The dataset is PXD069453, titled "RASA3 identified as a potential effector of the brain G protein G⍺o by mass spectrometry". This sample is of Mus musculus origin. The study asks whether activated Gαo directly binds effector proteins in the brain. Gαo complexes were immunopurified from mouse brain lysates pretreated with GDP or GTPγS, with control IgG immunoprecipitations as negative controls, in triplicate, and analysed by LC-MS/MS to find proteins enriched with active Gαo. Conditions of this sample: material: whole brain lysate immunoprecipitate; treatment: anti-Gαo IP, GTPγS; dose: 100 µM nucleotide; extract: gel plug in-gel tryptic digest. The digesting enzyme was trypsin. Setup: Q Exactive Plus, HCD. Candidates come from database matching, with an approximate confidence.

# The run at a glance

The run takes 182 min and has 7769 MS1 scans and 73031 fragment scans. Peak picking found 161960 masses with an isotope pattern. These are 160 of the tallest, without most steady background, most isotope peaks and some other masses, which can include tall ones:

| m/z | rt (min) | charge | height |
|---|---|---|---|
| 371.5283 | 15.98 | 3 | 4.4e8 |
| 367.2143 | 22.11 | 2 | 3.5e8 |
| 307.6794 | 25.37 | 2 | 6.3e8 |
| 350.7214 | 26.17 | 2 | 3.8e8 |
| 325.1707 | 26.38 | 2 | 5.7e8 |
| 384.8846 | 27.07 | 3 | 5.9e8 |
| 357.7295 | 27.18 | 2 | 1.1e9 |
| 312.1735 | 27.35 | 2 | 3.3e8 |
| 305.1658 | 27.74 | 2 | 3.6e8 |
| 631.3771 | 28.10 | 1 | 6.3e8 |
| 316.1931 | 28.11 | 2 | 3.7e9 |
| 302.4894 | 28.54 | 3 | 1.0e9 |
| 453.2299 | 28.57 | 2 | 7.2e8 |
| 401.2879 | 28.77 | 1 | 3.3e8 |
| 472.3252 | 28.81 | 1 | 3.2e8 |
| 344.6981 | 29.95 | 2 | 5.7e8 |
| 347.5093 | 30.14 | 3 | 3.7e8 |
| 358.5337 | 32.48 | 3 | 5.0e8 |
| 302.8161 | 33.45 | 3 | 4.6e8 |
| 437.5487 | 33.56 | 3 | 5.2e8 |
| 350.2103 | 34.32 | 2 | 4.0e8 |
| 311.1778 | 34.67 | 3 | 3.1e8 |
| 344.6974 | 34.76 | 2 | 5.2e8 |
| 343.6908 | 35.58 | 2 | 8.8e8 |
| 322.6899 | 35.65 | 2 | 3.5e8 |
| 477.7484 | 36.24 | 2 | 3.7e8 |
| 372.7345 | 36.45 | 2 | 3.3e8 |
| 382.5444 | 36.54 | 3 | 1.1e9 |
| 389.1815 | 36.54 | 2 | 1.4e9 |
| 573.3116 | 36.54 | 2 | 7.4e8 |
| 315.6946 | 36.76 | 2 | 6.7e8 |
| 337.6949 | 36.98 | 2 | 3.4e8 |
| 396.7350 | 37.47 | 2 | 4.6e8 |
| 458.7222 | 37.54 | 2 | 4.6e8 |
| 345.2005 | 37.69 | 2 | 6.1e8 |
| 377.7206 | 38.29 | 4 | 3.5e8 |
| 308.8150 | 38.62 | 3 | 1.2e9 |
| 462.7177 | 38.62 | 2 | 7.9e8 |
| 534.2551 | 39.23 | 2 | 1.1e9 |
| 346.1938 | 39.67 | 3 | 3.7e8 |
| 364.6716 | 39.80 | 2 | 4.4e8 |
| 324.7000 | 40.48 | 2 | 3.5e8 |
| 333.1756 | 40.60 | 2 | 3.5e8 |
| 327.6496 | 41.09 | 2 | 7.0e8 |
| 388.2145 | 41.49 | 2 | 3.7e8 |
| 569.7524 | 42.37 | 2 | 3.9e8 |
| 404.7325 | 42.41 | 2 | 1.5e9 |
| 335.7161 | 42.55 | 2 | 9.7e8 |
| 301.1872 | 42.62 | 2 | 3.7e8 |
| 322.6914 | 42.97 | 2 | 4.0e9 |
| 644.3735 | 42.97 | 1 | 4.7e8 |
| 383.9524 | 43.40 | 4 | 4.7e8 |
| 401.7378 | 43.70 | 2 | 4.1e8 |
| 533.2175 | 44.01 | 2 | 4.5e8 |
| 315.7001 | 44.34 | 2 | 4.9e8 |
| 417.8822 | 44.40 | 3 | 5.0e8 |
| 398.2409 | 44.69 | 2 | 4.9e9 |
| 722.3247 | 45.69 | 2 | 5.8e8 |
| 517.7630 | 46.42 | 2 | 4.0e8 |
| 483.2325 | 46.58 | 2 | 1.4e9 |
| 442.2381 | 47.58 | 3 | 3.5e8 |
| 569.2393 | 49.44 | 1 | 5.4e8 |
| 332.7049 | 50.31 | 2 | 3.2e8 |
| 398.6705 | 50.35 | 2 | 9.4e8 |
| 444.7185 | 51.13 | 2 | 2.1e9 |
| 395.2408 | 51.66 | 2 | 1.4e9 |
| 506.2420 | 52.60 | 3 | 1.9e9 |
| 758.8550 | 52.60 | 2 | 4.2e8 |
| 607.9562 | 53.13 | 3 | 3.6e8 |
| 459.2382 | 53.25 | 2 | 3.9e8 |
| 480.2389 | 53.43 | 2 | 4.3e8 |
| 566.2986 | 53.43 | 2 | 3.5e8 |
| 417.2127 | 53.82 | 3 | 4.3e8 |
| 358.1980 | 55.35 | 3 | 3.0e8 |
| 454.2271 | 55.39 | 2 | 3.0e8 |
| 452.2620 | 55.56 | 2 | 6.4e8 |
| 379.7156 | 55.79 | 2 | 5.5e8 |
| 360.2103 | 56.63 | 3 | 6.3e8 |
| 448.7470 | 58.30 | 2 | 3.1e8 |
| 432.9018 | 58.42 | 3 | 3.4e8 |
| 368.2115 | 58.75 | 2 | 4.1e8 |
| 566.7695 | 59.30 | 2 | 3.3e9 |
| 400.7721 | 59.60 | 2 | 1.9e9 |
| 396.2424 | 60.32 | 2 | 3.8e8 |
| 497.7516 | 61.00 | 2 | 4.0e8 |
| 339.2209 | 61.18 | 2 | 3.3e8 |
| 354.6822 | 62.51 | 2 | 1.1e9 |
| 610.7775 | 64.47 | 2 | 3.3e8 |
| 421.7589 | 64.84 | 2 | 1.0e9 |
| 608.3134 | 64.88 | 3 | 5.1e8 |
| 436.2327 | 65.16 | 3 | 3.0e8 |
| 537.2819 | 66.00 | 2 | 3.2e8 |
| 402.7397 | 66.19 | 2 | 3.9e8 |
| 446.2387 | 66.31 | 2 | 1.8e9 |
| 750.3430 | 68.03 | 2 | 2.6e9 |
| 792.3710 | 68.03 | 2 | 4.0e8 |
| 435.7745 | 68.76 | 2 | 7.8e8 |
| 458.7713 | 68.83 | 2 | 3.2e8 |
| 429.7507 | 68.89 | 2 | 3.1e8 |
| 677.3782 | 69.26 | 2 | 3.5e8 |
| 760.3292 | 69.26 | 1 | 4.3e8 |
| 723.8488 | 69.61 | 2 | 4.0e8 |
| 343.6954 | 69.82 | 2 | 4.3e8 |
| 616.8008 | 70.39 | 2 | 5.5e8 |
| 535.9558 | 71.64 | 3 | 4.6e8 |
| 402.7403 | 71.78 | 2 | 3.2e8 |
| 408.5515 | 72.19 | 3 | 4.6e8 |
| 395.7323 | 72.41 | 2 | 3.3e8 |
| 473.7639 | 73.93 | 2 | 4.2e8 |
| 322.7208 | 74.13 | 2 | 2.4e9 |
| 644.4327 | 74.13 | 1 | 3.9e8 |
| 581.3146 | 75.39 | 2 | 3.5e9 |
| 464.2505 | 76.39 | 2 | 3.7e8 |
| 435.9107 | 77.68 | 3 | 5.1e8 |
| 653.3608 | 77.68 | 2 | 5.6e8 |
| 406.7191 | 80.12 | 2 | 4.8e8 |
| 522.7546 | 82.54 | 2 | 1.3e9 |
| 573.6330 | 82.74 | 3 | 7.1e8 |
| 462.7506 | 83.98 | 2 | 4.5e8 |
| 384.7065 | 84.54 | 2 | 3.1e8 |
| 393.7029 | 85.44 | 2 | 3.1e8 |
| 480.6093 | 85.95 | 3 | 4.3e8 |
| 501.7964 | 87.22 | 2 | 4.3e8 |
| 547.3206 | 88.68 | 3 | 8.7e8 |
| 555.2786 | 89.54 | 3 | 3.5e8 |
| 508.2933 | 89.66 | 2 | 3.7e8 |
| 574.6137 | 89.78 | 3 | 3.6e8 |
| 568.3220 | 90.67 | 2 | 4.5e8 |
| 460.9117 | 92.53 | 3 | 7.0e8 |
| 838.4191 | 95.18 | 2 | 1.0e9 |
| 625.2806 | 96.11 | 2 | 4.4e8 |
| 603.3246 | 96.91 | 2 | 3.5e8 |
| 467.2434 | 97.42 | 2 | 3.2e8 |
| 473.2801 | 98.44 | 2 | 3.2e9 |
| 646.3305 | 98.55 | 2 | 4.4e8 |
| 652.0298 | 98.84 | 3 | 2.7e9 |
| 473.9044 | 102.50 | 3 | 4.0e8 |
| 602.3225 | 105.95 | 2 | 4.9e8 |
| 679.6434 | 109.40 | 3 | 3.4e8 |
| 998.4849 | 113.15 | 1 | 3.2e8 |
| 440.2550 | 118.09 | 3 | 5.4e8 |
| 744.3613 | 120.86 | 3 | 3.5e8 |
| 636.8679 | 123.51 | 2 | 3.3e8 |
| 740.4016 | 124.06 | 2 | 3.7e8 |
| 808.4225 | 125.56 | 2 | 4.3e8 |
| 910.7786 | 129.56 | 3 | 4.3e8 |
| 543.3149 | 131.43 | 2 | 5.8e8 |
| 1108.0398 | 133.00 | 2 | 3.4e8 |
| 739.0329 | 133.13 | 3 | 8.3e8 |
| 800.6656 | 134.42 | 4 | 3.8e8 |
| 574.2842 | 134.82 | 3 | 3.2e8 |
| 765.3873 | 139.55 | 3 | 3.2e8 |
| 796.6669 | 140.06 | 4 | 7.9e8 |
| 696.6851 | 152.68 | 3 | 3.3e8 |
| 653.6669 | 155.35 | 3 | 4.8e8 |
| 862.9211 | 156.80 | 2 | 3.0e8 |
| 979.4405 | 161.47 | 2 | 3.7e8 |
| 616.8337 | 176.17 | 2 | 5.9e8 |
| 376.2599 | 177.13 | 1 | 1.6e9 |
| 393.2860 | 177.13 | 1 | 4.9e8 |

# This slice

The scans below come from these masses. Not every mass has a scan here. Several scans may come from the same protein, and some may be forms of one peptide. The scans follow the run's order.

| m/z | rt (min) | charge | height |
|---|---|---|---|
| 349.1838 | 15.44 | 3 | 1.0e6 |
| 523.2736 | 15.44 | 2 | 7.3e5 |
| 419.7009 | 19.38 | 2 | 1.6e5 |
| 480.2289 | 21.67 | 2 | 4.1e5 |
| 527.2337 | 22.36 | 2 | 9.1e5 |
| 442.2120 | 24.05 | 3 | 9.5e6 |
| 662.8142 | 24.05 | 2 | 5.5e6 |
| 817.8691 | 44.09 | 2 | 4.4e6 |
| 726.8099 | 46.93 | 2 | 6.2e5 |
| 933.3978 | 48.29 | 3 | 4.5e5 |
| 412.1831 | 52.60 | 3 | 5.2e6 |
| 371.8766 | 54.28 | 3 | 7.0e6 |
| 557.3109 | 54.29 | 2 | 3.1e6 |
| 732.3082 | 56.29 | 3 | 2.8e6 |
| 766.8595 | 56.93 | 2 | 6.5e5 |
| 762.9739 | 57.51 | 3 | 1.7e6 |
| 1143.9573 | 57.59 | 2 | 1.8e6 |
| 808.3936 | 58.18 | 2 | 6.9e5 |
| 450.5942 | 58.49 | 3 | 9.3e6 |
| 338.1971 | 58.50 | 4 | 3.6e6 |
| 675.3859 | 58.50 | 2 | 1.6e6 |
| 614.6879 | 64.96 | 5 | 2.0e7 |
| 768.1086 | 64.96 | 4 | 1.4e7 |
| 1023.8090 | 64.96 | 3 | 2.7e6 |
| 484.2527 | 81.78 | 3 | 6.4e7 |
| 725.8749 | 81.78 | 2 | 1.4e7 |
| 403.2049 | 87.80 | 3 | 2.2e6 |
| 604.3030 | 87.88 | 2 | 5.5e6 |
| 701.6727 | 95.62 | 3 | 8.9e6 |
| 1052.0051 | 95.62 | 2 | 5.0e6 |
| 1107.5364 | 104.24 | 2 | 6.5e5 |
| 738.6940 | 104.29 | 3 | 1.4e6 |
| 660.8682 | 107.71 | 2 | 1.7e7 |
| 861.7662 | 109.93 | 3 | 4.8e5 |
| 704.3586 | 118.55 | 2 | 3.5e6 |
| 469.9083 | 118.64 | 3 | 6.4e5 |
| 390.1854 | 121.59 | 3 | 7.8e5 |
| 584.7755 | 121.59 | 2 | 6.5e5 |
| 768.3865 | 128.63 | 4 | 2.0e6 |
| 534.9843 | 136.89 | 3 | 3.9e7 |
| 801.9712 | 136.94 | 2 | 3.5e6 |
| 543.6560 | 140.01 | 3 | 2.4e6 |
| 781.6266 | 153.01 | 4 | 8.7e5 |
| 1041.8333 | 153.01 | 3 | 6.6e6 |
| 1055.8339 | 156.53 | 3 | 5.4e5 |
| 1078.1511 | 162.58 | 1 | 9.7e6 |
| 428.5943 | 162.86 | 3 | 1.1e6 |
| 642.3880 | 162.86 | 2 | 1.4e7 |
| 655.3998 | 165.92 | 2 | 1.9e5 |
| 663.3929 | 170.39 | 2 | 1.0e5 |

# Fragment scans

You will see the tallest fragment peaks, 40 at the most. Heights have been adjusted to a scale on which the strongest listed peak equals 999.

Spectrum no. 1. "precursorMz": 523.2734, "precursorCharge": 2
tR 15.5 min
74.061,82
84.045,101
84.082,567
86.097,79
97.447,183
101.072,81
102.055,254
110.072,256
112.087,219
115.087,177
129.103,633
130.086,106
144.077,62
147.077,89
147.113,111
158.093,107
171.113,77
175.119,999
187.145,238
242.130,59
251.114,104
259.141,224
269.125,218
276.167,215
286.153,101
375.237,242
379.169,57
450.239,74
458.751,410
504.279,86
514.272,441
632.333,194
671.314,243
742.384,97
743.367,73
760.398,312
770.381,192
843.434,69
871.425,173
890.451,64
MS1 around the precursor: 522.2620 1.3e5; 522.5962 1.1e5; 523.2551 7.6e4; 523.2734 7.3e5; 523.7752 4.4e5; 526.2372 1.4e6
Assigned peaks: 175.119: y1; 276.167: y2; 375.237: y3; 504.279: y4; 632.333: y5; 760.398: y6; 458.751: y7 2+; 286.153: b2; 671.314: b5; 770.381: b6; 871.425: b7; 158.093: y1-NH3; 259.141: y2-NH3; 742.384: y6-H2O; 743.367: y6-NH3; 450.239: y7-NH3 2+; 269.125: b2-NH3; 102.055: a1; 843.434: a7; 514.272: precursor-H2O 2+; 74.061: Imm-T; 84.045: Imm-E-H2O; 101.072: Imm-Q; 112.087: Imm-R-NH3
ID: ERQQEVTR
P(correct): 99%

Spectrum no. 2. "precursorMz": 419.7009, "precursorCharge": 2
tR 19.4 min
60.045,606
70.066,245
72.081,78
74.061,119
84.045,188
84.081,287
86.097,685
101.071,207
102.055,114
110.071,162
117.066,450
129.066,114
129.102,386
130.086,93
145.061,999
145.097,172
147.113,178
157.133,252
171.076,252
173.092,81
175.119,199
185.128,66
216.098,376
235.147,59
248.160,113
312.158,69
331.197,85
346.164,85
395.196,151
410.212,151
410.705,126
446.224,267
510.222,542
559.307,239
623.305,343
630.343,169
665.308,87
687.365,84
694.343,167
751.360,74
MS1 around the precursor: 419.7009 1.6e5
Assigned peaks: 147.113: y1; 248.160: y2; 395.196: y3; 510.222: y4; 623.305: y5; 312.158: y5 2+; 694.343: y6; 751.360: y7; 145.061: b2; 216.098: b3; 129.102: y1-H2O; 130.086: y1-NH3; 331.197: y3-CH4SO; 446.224: y4-CH4SO; 559.307: y5-CH4SO; 630.343: y6-CH4SO; 687.365: y7-CH4SO; 60.045: a1; 117.066: a2; 101.071: internal GA-CO; 129.066: internal GA; 157.133: internal AI-CO; 185.128: internal AI; 74.061: Imm-T; 84.081: Imm-K-NH3; 86.097: Imm-L/I
ID: SGAIDM(+15.99)TK
P(correct): 99%

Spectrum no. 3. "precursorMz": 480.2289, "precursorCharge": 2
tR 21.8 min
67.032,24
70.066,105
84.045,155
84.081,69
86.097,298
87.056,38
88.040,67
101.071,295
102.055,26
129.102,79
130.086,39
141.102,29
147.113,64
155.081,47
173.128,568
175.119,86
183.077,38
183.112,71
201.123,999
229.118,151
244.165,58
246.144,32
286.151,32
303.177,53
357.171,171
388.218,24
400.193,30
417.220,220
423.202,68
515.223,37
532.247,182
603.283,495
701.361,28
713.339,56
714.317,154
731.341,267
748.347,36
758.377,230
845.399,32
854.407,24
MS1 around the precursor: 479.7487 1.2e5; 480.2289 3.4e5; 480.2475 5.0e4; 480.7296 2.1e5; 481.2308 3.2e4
Assigned peaks: 175.119: y1; 303.177: y2; 417.220: y3; 532.247: y4; 603.283: y5; 731.341: y6; 229.118: b2; 286.151: y2-NH3; 400.193: y3-NH3; 515.223: y4-NH3; 713.339: y6-H2O; 714.317: y6-NH3; 88.040: a1; 201.123: a2; 84.045: Imm-Q-NH3; 86.097: Imm-L/I; 87.056: Imm-N; 101.071: Imm-Q
ID: DLQADNQR
P(correct): 99%

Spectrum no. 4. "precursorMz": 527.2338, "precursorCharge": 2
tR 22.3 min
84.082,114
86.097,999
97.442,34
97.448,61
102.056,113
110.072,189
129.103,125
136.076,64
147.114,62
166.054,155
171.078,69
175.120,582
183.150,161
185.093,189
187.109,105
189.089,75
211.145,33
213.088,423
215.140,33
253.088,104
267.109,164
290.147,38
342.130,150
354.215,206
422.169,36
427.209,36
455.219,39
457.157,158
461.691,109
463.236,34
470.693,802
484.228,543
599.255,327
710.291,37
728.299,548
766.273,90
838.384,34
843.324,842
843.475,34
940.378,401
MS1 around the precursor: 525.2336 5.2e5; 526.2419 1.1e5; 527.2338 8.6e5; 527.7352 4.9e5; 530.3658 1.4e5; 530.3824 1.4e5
Assigned peaks: 175.120: y1; 290.147: y2; 427.209: y3; 484.228: y4; 599.255: y5; 728.299: y6; 843.324: y7; 422.169: y7 2+; 940.378: y8; 470.693: y8 2+; 211.145: b2; 455.219: b4; 710.291: y6-H2O; 461.691: y8-H2O 2+; 183.150: a2; 185.093: internal PD-CO; 213.088: internal PD; 342.130: internal PDE; 457.157: internal PDEN(+0.98); 86.097: Imm-L/I; 102.056: Imm-E; 110.072: Imm-H
ID: IPDEN(+0.98)GHDR
P(correct): 99%

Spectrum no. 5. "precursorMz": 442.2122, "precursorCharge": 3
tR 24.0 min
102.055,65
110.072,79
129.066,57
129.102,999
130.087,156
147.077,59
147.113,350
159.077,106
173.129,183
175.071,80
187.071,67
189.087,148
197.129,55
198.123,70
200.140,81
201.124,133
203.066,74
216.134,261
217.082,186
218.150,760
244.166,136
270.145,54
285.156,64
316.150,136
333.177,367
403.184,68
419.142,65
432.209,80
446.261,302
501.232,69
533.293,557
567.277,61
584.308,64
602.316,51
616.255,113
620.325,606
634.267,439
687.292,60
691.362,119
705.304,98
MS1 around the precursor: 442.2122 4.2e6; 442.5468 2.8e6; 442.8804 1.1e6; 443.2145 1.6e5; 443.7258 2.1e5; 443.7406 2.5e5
Assigned peaks: 147.113: y1; 218.150: y2; 333.177: y3; 446.261: y4; 533.293: y5; 620.325: y6; 691.362: y7; 216.134: b2; 432.209: b4; 634.267: b6; 705.304: b7; 129.102: y1-H2O; 130.087: y1-NH3; 200.140: y2-H2O; 201.124: y2-NH3; 316.150: y3-NH3; 602.316: y6-H2O; 198.123: b2-H2O; 285.156: b3-H2O; 501.232: b5-H2O; 616.255: b6-H2O; 687.292: b7-H2O; 147.077: internal SS-CO; 159.077: internal AS; 175.071: internal SS; 187.071: internal DA; 189.087: internal SE-CO; 203.066: internal SD; 217.082: internal SE; 403.184: internal SSLD; 419.142: internal SESD; 102.055: Imm-E
ID: SKSESDASSLDAK
P(correct): 99%

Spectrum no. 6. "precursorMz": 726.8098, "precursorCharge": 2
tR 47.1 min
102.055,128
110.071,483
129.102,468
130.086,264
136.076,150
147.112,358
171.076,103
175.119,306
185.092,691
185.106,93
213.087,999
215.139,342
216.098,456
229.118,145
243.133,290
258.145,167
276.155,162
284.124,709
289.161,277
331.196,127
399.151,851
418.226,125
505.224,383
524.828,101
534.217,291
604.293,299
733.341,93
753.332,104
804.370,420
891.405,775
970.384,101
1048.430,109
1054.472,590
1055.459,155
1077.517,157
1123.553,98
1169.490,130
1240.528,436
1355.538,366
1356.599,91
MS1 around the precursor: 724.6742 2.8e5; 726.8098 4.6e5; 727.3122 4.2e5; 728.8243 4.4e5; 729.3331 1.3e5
Assigned peaks: 147.112: y1; 276.155: y2; 505.224: y4; 604.293: y5; 733.341: y6; 804.370: y7; 891.405: y8; 1054.472: y9; 1169.490: y10; 1240.528: y11; 213.087: b2; 284.124: b3; 399.151: b4; 129.102: y1-H2O; 130.086: y1-NH3; 258.145: y2-H2O; 185.092: a2; 229.118: internal EV; 102.055: Imm-E; 136.076: Imm-Y
ID: PDADYSAEVNDEK
P(correct): 99%

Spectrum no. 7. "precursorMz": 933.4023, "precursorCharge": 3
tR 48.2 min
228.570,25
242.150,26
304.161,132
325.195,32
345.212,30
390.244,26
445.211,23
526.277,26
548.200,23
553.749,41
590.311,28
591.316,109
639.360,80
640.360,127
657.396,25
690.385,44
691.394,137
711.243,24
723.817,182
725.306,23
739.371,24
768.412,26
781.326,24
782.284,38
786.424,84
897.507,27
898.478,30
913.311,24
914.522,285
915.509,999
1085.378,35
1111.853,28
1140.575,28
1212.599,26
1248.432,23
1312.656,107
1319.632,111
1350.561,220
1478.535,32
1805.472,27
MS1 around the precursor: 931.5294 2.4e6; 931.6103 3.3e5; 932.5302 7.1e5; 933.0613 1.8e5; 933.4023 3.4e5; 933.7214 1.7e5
Assigned peaks: 304.161: y2; 723.817: y11 2+; 781.326: y12 2+; 553.749: b10 2+; 1350.561: b12
ID: IPDEN(+0.98)GHDRAEDPQDEQERMEER at M+2
P(correct): 60%

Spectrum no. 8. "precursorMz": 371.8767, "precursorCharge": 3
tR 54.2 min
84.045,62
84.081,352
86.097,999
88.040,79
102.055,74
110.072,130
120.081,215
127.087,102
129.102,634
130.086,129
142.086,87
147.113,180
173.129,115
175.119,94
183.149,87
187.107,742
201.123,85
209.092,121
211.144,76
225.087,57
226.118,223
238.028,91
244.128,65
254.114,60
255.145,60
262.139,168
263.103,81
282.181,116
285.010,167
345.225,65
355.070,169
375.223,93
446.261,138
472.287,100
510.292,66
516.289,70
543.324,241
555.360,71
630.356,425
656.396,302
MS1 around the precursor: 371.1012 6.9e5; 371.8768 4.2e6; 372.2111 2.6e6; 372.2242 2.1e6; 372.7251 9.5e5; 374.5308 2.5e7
Assigned peaks: 147.113: y1; 262.139: y2; 375.223: y3; 446.261: y4; 656.396: y6; 129.102: y1-H2O; 130.086: y1-NH3; 244.128: y2-H2O; 88.040: a1; 187.107: a2; 183.149: internal PL-CO; 211.144: internal PL; 282.181: internal PLA; 510.292: internal PLAID; 84.081: Imm-K-NH3; 86.097: Imm-L/I
ID: DVDKPLAIDK
P(correct): 99%

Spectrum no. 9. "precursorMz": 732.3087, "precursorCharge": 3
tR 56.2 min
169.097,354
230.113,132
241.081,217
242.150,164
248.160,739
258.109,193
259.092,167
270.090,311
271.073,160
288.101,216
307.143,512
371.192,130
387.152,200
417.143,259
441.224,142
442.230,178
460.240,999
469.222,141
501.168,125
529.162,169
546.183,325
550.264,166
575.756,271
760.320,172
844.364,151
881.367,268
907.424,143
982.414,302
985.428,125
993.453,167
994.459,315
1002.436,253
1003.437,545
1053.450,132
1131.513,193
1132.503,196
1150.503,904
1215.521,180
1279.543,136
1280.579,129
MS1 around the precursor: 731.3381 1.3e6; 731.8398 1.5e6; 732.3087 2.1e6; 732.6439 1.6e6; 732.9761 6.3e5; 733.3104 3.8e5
Assigned peaks: 307.143: y2; 550.264: y4; 881.367: y7; 982.414: y8; 1053.450: y9; 1150.503: y10; 575.756: y10 2+; 1279.543: y11; 288.101: b2; 417.143: b3; 546.183: b4; 1132.503: y10-H2O; 760.320: y13-NH3 2+; 1002.436: y17-H2O 2+; 270.090: b2-H2O; 271.073: b2-NH3; 529.162: b4-NH3; 169.097: internal PA; 230.113: internal QE-CO; 241.081: internal EE-H2O; 242.150: internal IQ; 258.109: internal QE; 259.092: internal EE; 371.192: internal EIQ; 387.152: internal QEE
ID: (+26.02)-M(+15.99)NEEIQEEPATSEDKDC(+57.02)K
P(correct): 85%

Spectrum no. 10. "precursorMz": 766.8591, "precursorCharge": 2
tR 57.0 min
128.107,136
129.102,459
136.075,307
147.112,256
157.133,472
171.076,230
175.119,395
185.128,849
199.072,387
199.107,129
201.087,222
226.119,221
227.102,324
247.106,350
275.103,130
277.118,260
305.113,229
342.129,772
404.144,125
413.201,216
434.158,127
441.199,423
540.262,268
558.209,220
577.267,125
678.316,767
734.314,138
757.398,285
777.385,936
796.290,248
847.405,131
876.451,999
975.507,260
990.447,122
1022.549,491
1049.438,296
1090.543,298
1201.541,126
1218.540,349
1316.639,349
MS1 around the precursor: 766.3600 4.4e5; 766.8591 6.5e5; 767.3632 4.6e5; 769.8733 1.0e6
Assigned peaks: 175.119: y1; 577.267: y5; 678.316: y6; 777.385: y7; 876.451: y8; 1090.543: y10; 1316.639: y12; 558.209: b5; 199.072: b2-H2O; 342.129: internal PED; 441.199: internal PEDV; 540.262: internal PEDVV
ID: (+42.01)-SSPEDVVVTNSSNR
P(correct): 85%

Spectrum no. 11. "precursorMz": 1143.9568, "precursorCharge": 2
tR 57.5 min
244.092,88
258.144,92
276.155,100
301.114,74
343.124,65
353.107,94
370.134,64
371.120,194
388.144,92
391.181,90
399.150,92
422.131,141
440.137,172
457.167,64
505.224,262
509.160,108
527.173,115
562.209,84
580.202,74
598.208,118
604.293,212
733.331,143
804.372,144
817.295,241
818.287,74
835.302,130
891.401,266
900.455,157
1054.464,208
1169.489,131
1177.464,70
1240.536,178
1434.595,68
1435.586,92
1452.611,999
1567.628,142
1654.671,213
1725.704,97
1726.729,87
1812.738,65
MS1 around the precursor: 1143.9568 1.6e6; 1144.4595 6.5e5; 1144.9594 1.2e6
Against scan 6, the neutral mass is about 834.29 Da heavier. Recurring here: scan 6's y4, y5, y6, y7, y8, y9, y10 and y11.
Assigned peaks: 276.155: y2; 391.181: y3; 505.224: y4; 604.293: y5; 733.331: y6; 804.372: y7; 891.401: y8; 1054.464: y9; 1169.489: y10; 1240.536: y11; 1452.611: y13; 1567.628: y14; 1654.671: y15; 1725.704: y16; 1812.738: y17; 244.092: b2; 301.114: b3; 388.144: b4; 562.209: b6; 835.302: b9; 258.144: y2-H2O; 1434.595: y13-H2O; 1435.586: y13-NH3; 370.134: b4-H2O; 371.120: b4-NH3; 457.167: b5-H2O; 817.295: b9-H2O; 399.150: internal DPDA
ID: QDGSSSASDPDADYSAEVNDEK
P(correct): 99%

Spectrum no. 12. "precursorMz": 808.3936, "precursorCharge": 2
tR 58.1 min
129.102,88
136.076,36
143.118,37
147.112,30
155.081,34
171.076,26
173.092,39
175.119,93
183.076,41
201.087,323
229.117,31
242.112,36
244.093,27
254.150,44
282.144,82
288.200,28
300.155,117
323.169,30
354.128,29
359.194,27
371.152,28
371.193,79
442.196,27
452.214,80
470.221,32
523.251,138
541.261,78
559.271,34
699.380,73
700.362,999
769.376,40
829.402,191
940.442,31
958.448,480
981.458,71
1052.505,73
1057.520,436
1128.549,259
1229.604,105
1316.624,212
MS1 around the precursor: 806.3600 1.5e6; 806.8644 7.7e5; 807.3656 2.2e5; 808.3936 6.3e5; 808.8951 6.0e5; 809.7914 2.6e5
Assigned peaks: 175.119: y1; 700.362: y6; 829.402: y7; 958.448: y8; 1057.520: y9; 1128.549: y10; 1229.604: y11; 1316.624: y12; 201.087: b2; 300.155: b3; 559.271: b6; 940.442: y8-H2O; 183.076: b2-H2O; 282.144: b3-H2O; 470.221: b5-H2O; 541.261: b6-H2O; 769.376: b8-H2O; 173.092: a2; 229.117: internal VE; 359.194: internal AVST
ID: EAVSTAVEEPPTTQ(+0.98)R
P(correct): 90%

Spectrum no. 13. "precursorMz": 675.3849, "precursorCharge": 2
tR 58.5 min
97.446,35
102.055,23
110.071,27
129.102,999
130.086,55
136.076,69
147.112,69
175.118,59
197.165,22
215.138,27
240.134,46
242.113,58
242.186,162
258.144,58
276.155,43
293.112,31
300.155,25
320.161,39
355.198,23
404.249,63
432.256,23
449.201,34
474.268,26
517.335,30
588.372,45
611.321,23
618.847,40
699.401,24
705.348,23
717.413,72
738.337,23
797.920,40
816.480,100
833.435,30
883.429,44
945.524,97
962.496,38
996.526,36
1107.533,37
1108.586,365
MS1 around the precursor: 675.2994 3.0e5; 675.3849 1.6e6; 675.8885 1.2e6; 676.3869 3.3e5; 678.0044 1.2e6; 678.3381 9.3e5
Assigned peaks: 147.112: y1; 276.155: y2; 404.249: y3; 517.335: y4; 588.372: y5; 717.413: y6; 816.480: y7; 945.524: y8; 1108.586: y9; 618.847: y10 2+; 242.186: b2; 833.435: b7; 129.102: y1-H2O; 130.086: y1-NH3; 258.144: y2-H2O; 699.401: y6-H2O; 293.112: internal YE; 300.155: internal VEA; 102.055: Imm-E; 136.076: Imm-Y
ID: LKYEVEALKEK
P(correct): 99%

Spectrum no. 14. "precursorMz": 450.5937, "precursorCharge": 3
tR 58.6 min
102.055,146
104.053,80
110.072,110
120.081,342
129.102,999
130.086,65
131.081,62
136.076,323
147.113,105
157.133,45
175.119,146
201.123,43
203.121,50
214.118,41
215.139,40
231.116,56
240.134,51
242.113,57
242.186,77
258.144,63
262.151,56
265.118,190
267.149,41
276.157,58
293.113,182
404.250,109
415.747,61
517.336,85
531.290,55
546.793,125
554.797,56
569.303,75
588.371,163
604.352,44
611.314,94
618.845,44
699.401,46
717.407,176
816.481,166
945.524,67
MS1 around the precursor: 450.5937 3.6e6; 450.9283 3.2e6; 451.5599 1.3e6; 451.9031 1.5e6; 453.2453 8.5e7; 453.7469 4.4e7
Same neutral mass as scan 13, in a different charge state and at about the same time. Recurring here: that scan's y2, y3, y4, y5, y6, y7, y8 and y10 2+.
Assigned peaks: 147.113: y1; 276.157: y2; 404.250: y3; 517.336: y4; 588.371: y5; 717.407: y6; 816.481: y7; 945.524: y8; 554.797: y9 2+; 618.845: y10 2+; 242.186: b2; 129.102: y1-H2O; 130.086: y1-NH3; 258.144: y2-H2O; 699.401: y6-H2O; 102.055: Imm-E; 136.076: Imm-Y
ID: LKYEVEALKEK
P(correct): 99%

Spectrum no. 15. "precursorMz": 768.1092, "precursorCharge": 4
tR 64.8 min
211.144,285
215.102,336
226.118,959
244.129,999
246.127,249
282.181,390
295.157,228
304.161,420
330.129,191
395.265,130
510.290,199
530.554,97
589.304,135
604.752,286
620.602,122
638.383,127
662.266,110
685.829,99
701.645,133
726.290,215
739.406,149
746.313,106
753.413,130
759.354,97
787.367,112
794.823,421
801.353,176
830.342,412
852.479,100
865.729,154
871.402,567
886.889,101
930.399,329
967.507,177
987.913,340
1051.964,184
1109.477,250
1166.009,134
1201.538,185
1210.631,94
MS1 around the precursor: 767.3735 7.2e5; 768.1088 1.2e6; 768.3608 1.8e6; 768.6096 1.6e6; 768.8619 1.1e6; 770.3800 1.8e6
Assigned peaks: 304.161: y2; 589.304: y4; 295.157: y4 2+; 604.752: y9 2+; 662.266: y10 2+; 726.290: y11 2+; 794.823: y12 2+; 830.342: y13 2+; 886.889: y14 2+; 930.399: y15 2+; 620.602: y15 3+; 987.913: y16 2+; 1051.964: y17 2+; 701.645: y17 3+; 1109.477: y18 2+; 1166.009: y19 2+; 1201.538: y20 2+; 801.353: y20 3+; 871.402: y22 3+; 685.829: y23 4+; 215.102: b2; 330.129: b3; 739.406: b7; 852.479: b8; 967.507: b9; 1210.631: b11; 211.144: internal PL; 244.129: internal DK; 282.181: internal PLA; 395.265: internal PLAI; 510.290: internal PLAID; 638.383: internal PLAIDK
ID: DVDKPLAIDKDSLAHQDTC(+57.02)ENDREER
P(correct): 99%

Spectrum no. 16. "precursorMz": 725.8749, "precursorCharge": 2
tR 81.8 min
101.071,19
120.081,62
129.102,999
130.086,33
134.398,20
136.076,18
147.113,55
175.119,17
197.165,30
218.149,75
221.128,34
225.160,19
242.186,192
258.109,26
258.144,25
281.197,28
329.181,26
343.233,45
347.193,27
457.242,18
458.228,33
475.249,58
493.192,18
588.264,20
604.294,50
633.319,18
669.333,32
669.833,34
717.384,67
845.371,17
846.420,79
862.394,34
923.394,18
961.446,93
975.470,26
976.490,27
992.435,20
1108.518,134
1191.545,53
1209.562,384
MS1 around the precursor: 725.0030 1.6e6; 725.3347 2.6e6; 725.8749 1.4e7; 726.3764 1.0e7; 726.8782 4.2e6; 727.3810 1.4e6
Assigned peaks: 147.113: y1; 218.149: y2; 347.193: y3; 475.249: y4; 604.294: y5; 846.420: y7; 961.446: y8; 1108.518: y9; 1209.562: y10; 669.333: y11 2+; 242.186: b2; 343.233: b3; 976.490: b8; 129.102: y1-H2O; 130.086: y1-NH3; 329.181: y3-H2O; 457.242: y4-H2O; 458.228: y4-NH3; 1191.545: y10-H2O; 225.160: b2-NH3; 258.109: internal EQ; 493.192: internal TFDE; 101.071: Imm-Q; 120.081: Imm-F; 669.833: y11 2+ isotope
ID: IKTFDELEQEAK
P(correct): 99%

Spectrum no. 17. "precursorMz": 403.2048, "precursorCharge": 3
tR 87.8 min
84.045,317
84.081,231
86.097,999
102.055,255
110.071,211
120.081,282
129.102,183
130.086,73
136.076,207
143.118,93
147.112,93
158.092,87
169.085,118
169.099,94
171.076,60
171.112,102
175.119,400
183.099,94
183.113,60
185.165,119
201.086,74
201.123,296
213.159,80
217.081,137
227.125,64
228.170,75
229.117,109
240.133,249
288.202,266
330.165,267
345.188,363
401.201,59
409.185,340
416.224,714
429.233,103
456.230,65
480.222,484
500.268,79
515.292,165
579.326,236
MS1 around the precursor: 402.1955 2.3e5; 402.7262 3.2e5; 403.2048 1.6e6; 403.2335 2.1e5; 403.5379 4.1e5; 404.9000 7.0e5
Assigned peaks: 175.119: y1; 409.185: y3; 480.222: y4; 217.081: b2; 330.165: b3; 429.233: b4; 500.268: b5; 158.092: y1-NH3; 345.188: y3-CH4SO; 416.224: y4-CH4SO; 515.292: y5-CH4SO; 84.045: Imm-E-H2O; 86.097: Imm-L/I; 102.055: Imm-E
ID: TDLVAEVASM(+15.99)R
P(correct): 99%

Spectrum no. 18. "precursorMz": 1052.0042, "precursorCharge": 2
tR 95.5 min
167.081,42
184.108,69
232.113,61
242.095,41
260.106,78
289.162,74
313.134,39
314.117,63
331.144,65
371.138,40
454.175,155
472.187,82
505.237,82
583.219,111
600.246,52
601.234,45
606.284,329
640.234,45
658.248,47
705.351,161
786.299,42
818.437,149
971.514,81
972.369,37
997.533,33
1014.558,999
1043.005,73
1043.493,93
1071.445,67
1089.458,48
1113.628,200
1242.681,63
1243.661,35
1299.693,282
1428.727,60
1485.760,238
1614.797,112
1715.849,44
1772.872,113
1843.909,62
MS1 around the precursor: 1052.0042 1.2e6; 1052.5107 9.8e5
Assigned peaks: 289.162: y2; 505.237: y4; 606.284: y5; 705.351: y6; 818.437: y7; 1014.558: y9; 1113.628: y10; 1242.681: y11; 1299.693: y12; 1428.727: y13; 1485.760: y14; 1614.797: y15; 1715.849: y16; 1772.872: y17; 1843.909: y18; 260.106: b2; 331.144: b3; 1089.458: b11; 997.533: y9-NH3; 242.095: b2-H2O; 313.134: b3-H2O; 314.117: b3-NH3; 371.138: b4-NH3; 472.187: b5-NH3; 600.246: b6-H2O; 601.234: b6-NH3; 658.248: b7-NH3; 972.369: b10-H2O; 1071.445: b11-H2O; 232.113: a2; 1043.005: precursor-H2O 2+; 1043.493: precursor-NH3 2+
ID: QMAGTEGEGEVPVLVTSENR
P(correct): 99%

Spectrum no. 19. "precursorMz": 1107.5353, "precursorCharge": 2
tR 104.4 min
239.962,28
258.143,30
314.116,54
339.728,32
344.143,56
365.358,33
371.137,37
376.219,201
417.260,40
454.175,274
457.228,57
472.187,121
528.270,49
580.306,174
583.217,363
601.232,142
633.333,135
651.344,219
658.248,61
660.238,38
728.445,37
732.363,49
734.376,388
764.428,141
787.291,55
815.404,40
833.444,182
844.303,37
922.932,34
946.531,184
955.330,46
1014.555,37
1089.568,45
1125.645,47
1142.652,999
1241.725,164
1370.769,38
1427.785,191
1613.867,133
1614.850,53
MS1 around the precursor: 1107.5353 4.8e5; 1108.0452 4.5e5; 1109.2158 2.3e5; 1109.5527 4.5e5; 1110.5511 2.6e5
Assigned peaks: 417.260: y3; 633.333: y5; 734.376: y6; 833.444: y7; 946.531: y8; 1142.652: y10; 1241.725: y11; 1370.769: y12; 1427.785: y13; 1613.867: y15; 314.116: b3; 371.137: b4; 472.187: b5; 601.232: b6; 658.248: b7; 787.291: b8; 844.303: b9; 1125.645: y10-NH3; 454.175: b5-H2O; 583.217: b6-H2O; 955.330: b10-H2O
ID: (-17.03)-QMAGTEGEGEVPVLVTSENRK
P(correct): 99%

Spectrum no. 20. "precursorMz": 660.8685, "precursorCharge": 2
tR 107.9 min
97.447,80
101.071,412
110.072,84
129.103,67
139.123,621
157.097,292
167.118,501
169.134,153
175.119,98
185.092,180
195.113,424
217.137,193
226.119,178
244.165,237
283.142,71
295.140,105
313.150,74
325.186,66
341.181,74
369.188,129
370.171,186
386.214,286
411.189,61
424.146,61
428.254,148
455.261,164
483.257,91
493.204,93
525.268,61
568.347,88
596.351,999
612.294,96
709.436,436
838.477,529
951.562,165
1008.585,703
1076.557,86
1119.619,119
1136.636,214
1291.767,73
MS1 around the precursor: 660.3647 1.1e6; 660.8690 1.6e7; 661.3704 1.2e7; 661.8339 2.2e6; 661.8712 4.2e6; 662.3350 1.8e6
Assigned peaks: 175.119: y1; 386.214: y3; 596.351: y5; 709.436: y6; 838.477: y7; 951.562: y8; 1008.585: y9; 1136.636: y10; 185.092: b2; 313.150: b3; 370.171: b4; 483.257: b5; 612.294: b6; 369.188: y3-NH3; 1119.619: y10-NH3; 295.140: b3-H2O; 157.097: a2; 455.261: a5; 226.119: internal PQ; 283.142: internal PQG; 325.186: internal LPN; 525.268: internal PQGLE; 101.071: Imm-Q
ID: SPQGLELPLPNR
P(correct): 99%

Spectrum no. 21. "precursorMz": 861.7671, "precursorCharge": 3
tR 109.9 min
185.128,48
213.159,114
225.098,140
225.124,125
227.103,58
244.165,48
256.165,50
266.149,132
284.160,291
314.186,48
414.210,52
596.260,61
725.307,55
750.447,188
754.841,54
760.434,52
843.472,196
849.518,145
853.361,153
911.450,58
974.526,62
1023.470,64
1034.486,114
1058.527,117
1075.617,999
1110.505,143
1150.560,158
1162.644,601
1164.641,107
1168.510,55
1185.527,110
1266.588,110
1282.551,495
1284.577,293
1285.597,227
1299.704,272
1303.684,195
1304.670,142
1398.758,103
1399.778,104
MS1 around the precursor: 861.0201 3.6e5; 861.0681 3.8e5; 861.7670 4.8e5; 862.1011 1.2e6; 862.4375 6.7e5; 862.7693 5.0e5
Assigned peaks: 750.447: y6; 849.518: y7; 1075.617: y9; 1162.644: y10; 1299.704: y11; 1398.758: y12; 843.472: y15 2+; 1150.560: y20 2+; 284.160: b2; 1185.527: b10; 1284.577: b11; 754.841: b13 2+; 266.149: b2-H2O; 1168.510: b10-NH3; 1266.588: b11-H2O; 256.165: a2; 213.159: internal VI; 225.098: internal HS; 227.103: internal PE
ID: (+42.01)-IQTDTC(+57.02)HSTVVHSPEVYSVIIR
P(correct): 30%

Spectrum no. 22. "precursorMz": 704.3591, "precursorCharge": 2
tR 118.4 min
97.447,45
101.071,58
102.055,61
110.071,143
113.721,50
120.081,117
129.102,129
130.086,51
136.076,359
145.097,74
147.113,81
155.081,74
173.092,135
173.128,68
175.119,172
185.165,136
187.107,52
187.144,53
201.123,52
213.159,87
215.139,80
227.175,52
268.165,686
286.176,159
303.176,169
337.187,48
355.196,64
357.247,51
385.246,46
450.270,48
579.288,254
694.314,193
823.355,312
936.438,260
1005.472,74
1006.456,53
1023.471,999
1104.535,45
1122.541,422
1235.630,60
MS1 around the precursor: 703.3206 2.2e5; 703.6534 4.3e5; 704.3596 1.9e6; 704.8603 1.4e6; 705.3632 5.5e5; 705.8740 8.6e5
Assigned peaks: 175.119: y1; 303.176: y2; 579.288: y4; 694.314: y5; 823.355: y6; 936.438: y7; 1023.471: y8; 1122.541: y9; 1235.630: y10; 173.092: b2; 286.176: b3; 385.246: b4; 1005.472: y8-H2O; 1006.456: y8-NH3; 1104.535: y9-H2O; 155.081: b2-H2O; 268.165: b3-H2O; 145.097: a2; 357.247: a4; 173.128: internal SL-CO; 185.165: internal IV-CO; 187.107: internal VS; 187.144: internal TI-CO; 201.123: internal SL; 213.159: internal IV; 215.139: internal TI; 101.071: Imm-Q; 102.055: Imm-E; 120.081: Imm-F
ID: ATIVSLEDFEQR
P(correct): 99%

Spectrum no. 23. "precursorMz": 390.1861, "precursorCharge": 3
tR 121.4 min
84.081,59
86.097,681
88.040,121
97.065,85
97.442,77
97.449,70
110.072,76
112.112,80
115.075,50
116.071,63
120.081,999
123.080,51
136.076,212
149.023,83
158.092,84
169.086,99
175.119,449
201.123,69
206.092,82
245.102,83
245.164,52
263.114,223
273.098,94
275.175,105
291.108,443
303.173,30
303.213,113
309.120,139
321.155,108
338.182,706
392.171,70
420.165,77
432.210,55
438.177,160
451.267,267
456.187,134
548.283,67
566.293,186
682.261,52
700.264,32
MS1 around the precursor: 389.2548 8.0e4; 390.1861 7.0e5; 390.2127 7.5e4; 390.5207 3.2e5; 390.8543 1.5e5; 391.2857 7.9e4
Assigned peaks: 175.119: y1; 338.182: y2; 451.267: y3; 566.293: y4; 309.120: b2; 456.187: b3; 158.092: y1-NH3; 321.155: y2-NH3; 548.283: y4-H2O; 291.108: b2-H2O; 438.177: b3-H2O; 86.097: Imm-L/I; 88.040: Imm-D; 110.072: Imm-H; 120.081: Imm-F; 136.076: Imm-Y
ID: (+42.01)-EHFFDLYR
P(correct): 85%

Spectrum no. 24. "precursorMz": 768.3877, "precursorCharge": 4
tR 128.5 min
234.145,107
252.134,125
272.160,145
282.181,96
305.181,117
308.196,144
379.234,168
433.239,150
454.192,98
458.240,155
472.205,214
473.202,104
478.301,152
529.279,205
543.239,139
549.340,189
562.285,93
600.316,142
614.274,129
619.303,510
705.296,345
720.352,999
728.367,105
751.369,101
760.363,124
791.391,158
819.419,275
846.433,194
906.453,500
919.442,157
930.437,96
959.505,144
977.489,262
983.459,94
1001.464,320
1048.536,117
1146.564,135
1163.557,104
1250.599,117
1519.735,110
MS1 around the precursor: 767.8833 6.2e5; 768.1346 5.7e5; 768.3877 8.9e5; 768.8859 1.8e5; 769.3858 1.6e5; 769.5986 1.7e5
Assigned peaks: 234.145: y2; 305.181: y3; 433.239: y4; 562.285: y5; 619.303: y6; 720.352: y7; 819.419: y8; 906.453: y9; 977.489: y10; 1048.536: y11; 1163.557: y12; 1250.599: y13; 1519.735: y16; 760.363: y16 2+; 272.160: b3; 458.240: b4; 529.279: b5; 600.316: b6; 728.367: b7; 930.437: b9; 1001.464: b10; 751.369: y16-H2O 2+; 983.459: b10-H2O; 282.181: internal PLA; 308.196: internal PPL; 379.234: internal APPL; 472.205: internal PTASD; 478.301: internal PPLAV; 543.239: internal PTASDA; 549.340: internal PPLAVA
ID: SALWAAQSDAPPLAVAPTASDAASVTGEQASK at M+2
P(correct): 99%

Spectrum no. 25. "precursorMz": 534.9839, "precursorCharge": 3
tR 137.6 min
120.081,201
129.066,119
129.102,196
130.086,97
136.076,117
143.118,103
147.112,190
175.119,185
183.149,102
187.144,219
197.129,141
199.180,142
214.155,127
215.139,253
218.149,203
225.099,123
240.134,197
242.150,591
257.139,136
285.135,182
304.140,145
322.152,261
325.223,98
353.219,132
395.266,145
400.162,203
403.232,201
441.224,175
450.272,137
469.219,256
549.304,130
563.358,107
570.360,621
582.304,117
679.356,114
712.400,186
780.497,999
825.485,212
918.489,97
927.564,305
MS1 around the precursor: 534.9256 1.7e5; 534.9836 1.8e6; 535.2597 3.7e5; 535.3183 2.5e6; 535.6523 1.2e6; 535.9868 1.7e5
Assigned peaks: 147.112: y1; 218.149: y2; 570.360: y6; 780.497: y8; 927.564: y9; 129.066: b2; 242.150: b3; 129.102: y1-H2O; 130.086: y1-NH3; 214.155: a3; 225.099: internal SH; 240.134: internal PAA; 257.139: internal HF-CO; 285.135: internal HF; 304.140: internal PSH-H2O; 322.152: internal PSH; 353.219: internal LPAA; 450.272: internal PLPAA; 469.219: internal PSHF; 563.358: internal PLPAAI; 679.356: internal PSHFPL; 120.081: Imm-F
ID: AGILPSHFPLPAAIAK
P(correct): 90%

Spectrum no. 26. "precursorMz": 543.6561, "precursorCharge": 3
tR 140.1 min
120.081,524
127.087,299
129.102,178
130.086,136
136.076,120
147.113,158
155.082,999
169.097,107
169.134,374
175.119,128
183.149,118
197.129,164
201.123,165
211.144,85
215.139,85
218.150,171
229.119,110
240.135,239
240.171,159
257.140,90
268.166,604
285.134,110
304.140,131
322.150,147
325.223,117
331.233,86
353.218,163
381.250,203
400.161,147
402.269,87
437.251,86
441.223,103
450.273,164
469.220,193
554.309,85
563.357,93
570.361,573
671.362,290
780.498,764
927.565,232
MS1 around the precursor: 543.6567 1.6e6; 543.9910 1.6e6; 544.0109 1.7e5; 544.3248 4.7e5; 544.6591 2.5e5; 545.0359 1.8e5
Compared with scan 25, this peptide measures about 26.02 Da heavier. Shared peaks include that scan's y1, y2, y6, y8 and y9. Moved by the same mass: scan 25's b2 to 155.082, b3 to 268.166.
Assigned peaks: 147.113: y1; 218.150: y2; 331.233: y3; 402.269: y4; 570.361: y6; 780.498: y8; 927.565: y9; 155.082: b2; 268.166: b3; 381.250: b4; 129.102: y1-H2O; 130.086: y1-NH3; 201.123: y2-NH3; 127.087: a2; 240.171: a3; 169.097: internal PA; 183.149: internal LP-CO; 211.144: internal LP; 240.135: internal PAA; 257.140: internal HF-CO; 285.134: internal HF; 304.140: internal PSH-H2O; 322.150: internal PSH; 353.218: internal LPAA; 450.273: internal PLPAA; 469.220: internal PSHF; 563.357: internal PLPAAI; 120.081: Imm-F
ID: (+26.02)-AGILPSHFPLPAAIAK
P(correct): 90%

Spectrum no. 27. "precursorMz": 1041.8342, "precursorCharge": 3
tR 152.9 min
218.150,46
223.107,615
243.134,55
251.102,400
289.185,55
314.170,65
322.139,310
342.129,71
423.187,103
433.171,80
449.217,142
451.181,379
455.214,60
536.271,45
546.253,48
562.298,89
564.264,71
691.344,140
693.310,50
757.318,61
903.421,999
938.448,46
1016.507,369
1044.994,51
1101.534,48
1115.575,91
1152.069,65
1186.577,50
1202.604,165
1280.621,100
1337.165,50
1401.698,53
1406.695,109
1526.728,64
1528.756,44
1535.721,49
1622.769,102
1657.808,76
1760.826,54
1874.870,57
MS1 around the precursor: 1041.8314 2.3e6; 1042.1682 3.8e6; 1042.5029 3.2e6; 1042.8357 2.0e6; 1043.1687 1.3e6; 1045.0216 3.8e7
Assigned peaks: 218.150: y2; 289.185: y3; 449.217: y4; 562.298: y5; 691.344: y6; 903.421: y8; 1016.507: y9; 1115.575: y10; 1202.604: y11; 1406.695: y13; 1535.721: y14; 1622.769: y15; 1874.870: y17; 1044.994: y19 2+; 1101.534: y20 2+; 1152.069: y21 2+; 1280.621: y23 2+; 1337.165: y24 2+; 251.102: b2; 322.139: b3; 451.181: b4; 564.264: b5; 693.310: b6; 433.171: b4-H2O; 546.253: b5-H2O; 223.107: a2; 423.187: a4; 536.271: a5; 243.134: internal EI; 314.170: internal AEI; 342.129: internal PDE; 455.214: internal LPDE
ID: SYAEIEQTITLDHSEGFSVLPDELC(+57.02)AAK
P(correct): 99%

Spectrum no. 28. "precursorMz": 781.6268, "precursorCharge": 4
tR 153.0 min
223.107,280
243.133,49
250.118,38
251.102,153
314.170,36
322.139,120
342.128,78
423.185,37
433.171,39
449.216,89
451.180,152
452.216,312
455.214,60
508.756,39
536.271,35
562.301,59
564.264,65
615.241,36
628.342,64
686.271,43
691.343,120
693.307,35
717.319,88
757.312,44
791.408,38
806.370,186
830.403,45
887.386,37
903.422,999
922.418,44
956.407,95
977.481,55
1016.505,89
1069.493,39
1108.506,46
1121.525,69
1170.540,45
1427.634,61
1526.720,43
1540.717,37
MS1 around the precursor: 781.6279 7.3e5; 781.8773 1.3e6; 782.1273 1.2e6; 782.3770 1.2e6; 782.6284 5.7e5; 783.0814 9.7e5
Same neutral mass as scan 27, in a different charge state and at about the same time. Recurring here: scan 27's b4, b5, b6, y4, y5, y6, y8 and y9.
Assigned peaks: 449.216: y4; 562.301: y5; 691.343: y6; 806.370: y7; 903.422: y8; 452.216: y8 2+; 1016.505: y9; 508.756: y9 2+; 251.102: b2; 322.139: b3; 451.180: b4; 564.264: b5; 693.307: b6; 922.418: b8; 433.171: b4-H2O; 223.107: a2; 423.185: a4; 536.271: a5; 243.133: internal EI; 314.170: internal AEI; 342.128: internal PDE; 455.214: internal LPDE; 615.241: internal PDELC(+57.02)
ID: SYAEIEQTITLDHSEGFSVLPDELC(+57.02)AAK
P(correct): 90%

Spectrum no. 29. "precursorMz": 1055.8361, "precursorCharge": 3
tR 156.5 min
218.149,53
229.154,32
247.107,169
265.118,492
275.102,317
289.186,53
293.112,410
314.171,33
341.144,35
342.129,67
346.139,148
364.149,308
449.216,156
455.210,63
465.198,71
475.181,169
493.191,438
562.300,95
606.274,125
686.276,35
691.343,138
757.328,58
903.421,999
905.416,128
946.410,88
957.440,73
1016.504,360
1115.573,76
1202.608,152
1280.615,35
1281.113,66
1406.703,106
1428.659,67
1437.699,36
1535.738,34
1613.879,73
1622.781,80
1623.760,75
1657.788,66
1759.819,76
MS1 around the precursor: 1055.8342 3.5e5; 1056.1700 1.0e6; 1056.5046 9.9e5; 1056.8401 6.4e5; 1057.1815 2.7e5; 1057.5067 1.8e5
Against scan 27, this peptide measures about 42.01 Da heavier. Shared peaks include scan 27's y8, y9, y10, y11, y13, y14, y15 and y23 2+. Shifted by that mass: scan 27's b2 to 293.112, b3 to 364.149, b4 to 493.191, b5 to 606.274.
Assigned peaks: 218.149: y2; 289.186: y3; 449.216: y4; 562.300: y5; 691.343: y6; 903.421: y8; 1016.504: y9; 1115.573: y10; 1202.608: y11; 1406.703: y13; 1535.738: y14; 1622.781: y15; 1280.615: y23 2+; 293.112: b2; 364.149: b3; 493.191: b4; 606.274: b5; 275.102: b2-H2O; 346.139: b3-H2O; 475.181: b4-H2O; 946.410: b8-H2O; 265.118: a2; 465.198: a4; 314.171: internal AEI; 342.129: internal PDE; 455.210: internal LPDE; 686.276: internal PDELC(+57.02)A; 1281.113: y23 2+ isotope
ID: (+42.01)-SYAEIEQTITLDHSEGFSVLPDELC(+57.02)AAK
P(correct): 85%

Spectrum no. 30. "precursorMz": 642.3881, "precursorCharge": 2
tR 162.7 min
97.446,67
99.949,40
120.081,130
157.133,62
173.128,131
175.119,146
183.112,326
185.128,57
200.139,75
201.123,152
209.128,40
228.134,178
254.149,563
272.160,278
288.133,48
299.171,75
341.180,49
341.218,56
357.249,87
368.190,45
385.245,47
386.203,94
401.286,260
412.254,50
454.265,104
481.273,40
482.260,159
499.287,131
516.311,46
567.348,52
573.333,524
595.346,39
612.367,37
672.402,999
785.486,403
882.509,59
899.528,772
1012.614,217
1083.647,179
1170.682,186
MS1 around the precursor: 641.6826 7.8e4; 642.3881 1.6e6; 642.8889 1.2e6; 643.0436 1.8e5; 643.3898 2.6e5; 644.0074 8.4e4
Assigned peaks: 175.119: y1; 401.286: y3; 516.311: y4; 573.333: y5; 672.402: y6; 785.486: y7; 899.528: y8; 1012.614: y9; 1083.647: y10; 1170.682: y11; 201.123: b2; 272.160: b3; 385.245: b4; 499.287: b5; 612.367: b6; 882.509: y8-NH3; 183.112: b2-H2O; 254.149: b3-H2O; 481.273: b5-H2O; 482.260: b5-NH3; 595.346: b6-NH3; 173.128: a2; 357.249: a4; 157.133: internal AL-CO; 185.128: internal AL; 200.139: internal LN-CO; 228.134: internal LN; 299.171: internal ALN; 341.218: internal LNI; 386.203: internal SALN; 412.254: internal ALNI
ID: ISALNIVGDLLR
P(correct): 99%

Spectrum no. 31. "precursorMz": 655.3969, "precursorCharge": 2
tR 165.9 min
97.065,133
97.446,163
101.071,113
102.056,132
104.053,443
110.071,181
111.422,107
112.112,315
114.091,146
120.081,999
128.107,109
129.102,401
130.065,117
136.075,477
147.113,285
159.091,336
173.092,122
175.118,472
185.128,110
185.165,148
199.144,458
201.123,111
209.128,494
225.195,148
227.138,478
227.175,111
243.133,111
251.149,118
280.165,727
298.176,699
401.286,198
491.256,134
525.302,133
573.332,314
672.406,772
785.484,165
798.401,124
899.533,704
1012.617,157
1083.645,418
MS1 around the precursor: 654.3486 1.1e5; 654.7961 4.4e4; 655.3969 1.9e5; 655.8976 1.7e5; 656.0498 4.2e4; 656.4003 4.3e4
Against scan 30, the neutral mass is about 26.02 Da heavier. The peaks in common include scan 30's y1, y3, y5, y6, y7, y8, y9 and y10. Shifted by that mass: scan 30's b2 to 227.138, b3 to 298.176, b5 to 525.302.
Assigned peaks: 175.118: y1; 401.286: y3; 573.332: y5; 672.406: y6; 785.484: y7; 899.533: y8; 1012.617: y9; 1083.645: y10; 227.138: b2; 298.176: b3; 525.302: b5; 209.128: b2-H2O; 280.165: b3-H2O; 112.112: a1; 199.144: a2; 185.128: internal AL; 227.175: internal LL
ID: (+26.02)-ISALNIVGDLLR
P(correct): 85%

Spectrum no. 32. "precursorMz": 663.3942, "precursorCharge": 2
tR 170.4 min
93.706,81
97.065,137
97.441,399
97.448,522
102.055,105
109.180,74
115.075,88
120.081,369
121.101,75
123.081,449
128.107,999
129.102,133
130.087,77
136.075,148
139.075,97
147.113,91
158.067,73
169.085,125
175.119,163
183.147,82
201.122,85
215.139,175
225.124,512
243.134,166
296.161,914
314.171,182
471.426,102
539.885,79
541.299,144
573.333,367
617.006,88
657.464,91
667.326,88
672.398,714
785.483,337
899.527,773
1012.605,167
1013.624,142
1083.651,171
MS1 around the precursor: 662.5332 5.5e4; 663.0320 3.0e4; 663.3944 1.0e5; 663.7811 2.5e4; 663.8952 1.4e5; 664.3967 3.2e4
Relative to scan 30, this peptide measures about 42.01 Da heavier. Recurring here: that scan's y1, y5, y6, y7, y8, y9 and y10. Shifted by that mass: scan 30's b2 to 243.134, b3 to 314.171, b5 to 541.299.
Assigned peaks: 175.119: y1; 573.333: y5; 672.398: y6; 785.483: y7; 899.527: y8; 1012.605: y9; 1083.651: y10; 243.134: b2; 314.171: b3; 541.299: b5; 225.124: b2-H2O; 296.161: b3-H2O; 128.107: a1; 215.139: a2
ID: (+42.01)-ISALNIVGDLLR
P(correct): 85%

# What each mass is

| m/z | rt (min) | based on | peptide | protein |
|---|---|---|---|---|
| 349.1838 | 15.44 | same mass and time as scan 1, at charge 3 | ERQQEVTR | Ndel1 |
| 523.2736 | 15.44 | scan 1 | ERQQEVTR | Ndel1 |
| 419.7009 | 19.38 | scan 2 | SGAIDM(+15.99)TK | Ank2 |
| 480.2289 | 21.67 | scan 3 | DLQADNQR | Ndel1 |
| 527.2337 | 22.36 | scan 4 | IPDEN(+0.98)GHDR | Ank2 |
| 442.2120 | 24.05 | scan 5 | SKSESDASSLDAK | Ank2 |
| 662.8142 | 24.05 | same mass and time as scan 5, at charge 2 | SKSESDASSLDAK | Ank2 |
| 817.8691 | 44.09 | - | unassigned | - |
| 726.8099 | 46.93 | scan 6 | PDADYSAEVNDEK | Ank2 |
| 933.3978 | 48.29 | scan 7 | IPDEN(+0.98)GHDRAEDPQDEQERMEER at M+2 (uncertain) | Ank2, if the peptide is right |
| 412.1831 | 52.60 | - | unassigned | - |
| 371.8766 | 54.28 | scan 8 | DVDKPLAIDK | Ank2 |
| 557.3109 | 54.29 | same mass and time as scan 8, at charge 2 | DVDKPLAIDK | Ank2 |
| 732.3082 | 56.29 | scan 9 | (+26.02)-M(+15.99)NEEIQEEPATSEDKDC(+57.02)K | Ank2 |
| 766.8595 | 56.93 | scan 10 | (+42.01)-SSPEDVVVTNSSNR | Ank2 |
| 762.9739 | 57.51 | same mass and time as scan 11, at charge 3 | QDGSSSASDPDADYSAEVNDEK | Ank2 |
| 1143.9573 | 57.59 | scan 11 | QDGSSSASDPDADYSAEVNDEK | Ank2 |
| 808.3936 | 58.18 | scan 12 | EAVSTAVEEPPTTQ(+0.98)R | Ank2 |
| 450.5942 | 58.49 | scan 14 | LKYEVEALKEK | Ndel1 |
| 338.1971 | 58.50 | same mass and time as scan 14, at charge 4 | LKYEVEALKEK | Ndel1 |
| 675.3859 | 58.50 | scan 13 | LKYEVEALKEK | Ndel1 |
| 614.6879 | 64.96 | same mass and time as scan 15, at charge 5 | DVDKPLAIDKDSLAHQDTC(+57.02)ENDREER | Ank2 |
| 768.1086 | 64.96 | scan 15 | DVDKPLAIDKDSLAHQDTC(+57.02)ENDREER | Ank2 |
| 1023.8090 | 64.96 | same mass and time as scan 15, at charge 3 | DVDKPLAIDKDSLAHQDTC(+57.02)ENDREER | Ank2 |
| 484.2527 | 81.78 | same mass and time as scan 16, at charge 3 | IKTFDELEQEAK | Ank2 |
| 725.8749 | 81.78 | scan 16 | IKTFDELEQEAK | Ank2 |
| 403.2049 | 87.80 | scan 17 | TDLVAEVASM(+15.99)R | Ank2 |
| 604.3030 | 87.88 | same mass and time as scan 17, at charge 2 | TDLVAEVASM(+15.99)R | Ank2 |
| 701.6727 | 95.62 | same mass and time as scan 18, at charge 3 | QMAGTEGEGEVPVLVTSENR | Ank2 |
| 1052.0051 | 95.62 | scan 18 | QMAGTEGEGEVPVLVTSENR | Ank2 |
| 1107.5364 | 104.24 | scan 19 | (-17.03)-QMAGTEGEGEVPVLVTSENRK | Ank2 |
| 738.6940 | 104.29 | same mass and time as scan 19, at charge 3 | (-17.03)-QMAGTEGEGEVPVLVTSENRK | Ank2 |
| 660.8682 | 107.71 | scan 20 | SPQGLELPLPNR | Ank2 |
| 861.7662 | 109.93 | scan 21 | (+42.01)-IQTDTC(+57.02)HSTVVHSPEVYSVIIR (only a guess) | Ank2, if the peptide is right |
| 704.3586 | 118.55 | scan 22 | ATIVSLEDFEQR | Ndel1 |
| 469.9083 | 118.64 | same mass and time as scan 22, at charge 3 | ATIVSLEDFEQR | Ndel1 |
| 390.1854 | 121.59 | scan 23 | (+42.01)-EHFFDLYR | Ank2 |
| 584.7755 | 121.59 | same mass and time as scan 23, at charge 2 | (+42.01)-EHFFDLYR | Ank2 |
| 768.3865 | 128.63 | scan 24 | SALWAAQSDAPPLAVAPTASDAASVTGEQASK at M+2 | Ank2 |
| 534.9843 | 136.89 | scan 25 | AGILPSHFPLPAAIAK | Ank2 |
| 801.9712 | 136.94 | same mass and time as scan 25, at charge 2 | AGILPSHFPLPAAIAK | Ank2 |
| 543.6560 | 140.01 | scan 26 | (+26.02)-AGILPSHFPLPAAIAK | Ank2 |
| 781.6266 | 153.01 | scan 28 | SYAEIEQTITLDHSEGFSVLPDELC(+57.02)AAK | Ank2 |
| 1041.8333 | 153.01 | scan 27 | SYAEIEQTITLDHSEGFSVLPDELC(+57.02)AAK | Ank2 |
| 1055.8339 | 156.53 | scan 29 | (+42.01)-SYAEIEQTITLDHSEGFSVLPDELC(+57.02)AAK | Ank2 |
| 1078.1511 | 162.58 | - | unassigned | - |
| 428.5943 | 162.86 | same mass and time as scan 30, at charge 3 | ISALNIVGDLLR | Ndel1 (or a close relative) |
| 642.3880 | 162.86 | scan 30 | ISALNIVGDLLR | Ndel1 (or a close relative) |
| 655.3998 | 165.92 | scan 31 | (+26.02)-ISALNIVGDLLR | Ndel1 (or a close relative) |
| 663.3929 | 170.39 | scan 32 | (+42.01)-ISALNIVGDLLR | Ndel1 (or a close relative) |

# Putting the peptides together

- Scans 1, 3, 13, 14, 22, 30, 31 and 32: 5 peptides of Nuclear distribution protein nudE-like 1 (Ndel1, Q9ERR1). These scans cover residues 64-82, 131-142, 185-192 and 250-261 of its 345 residues. 1 of the peptides could also come from a close relative.
- Scans 2, 4, 5, 6, 8, 9, 10, 11, 12, 15, 16, 17, 18, 19, 20, 23, 24, 25, 26, 27, 28 and 29: 19 peptides of Ankyrin-2 (Ank2, Q8C8R3). These scans cover residues 2364-2375, 2439-2465, 2554-2565, 2576-2618, 2683-2700, 2760-2785, 2923-2936, 2958-2989, 3071-3078, 3173-3187, 3341-3353, 3418-3425, 3503-3511 and 3616-3643 of its 3898 residues. Scans 7 and 21 may belong here too.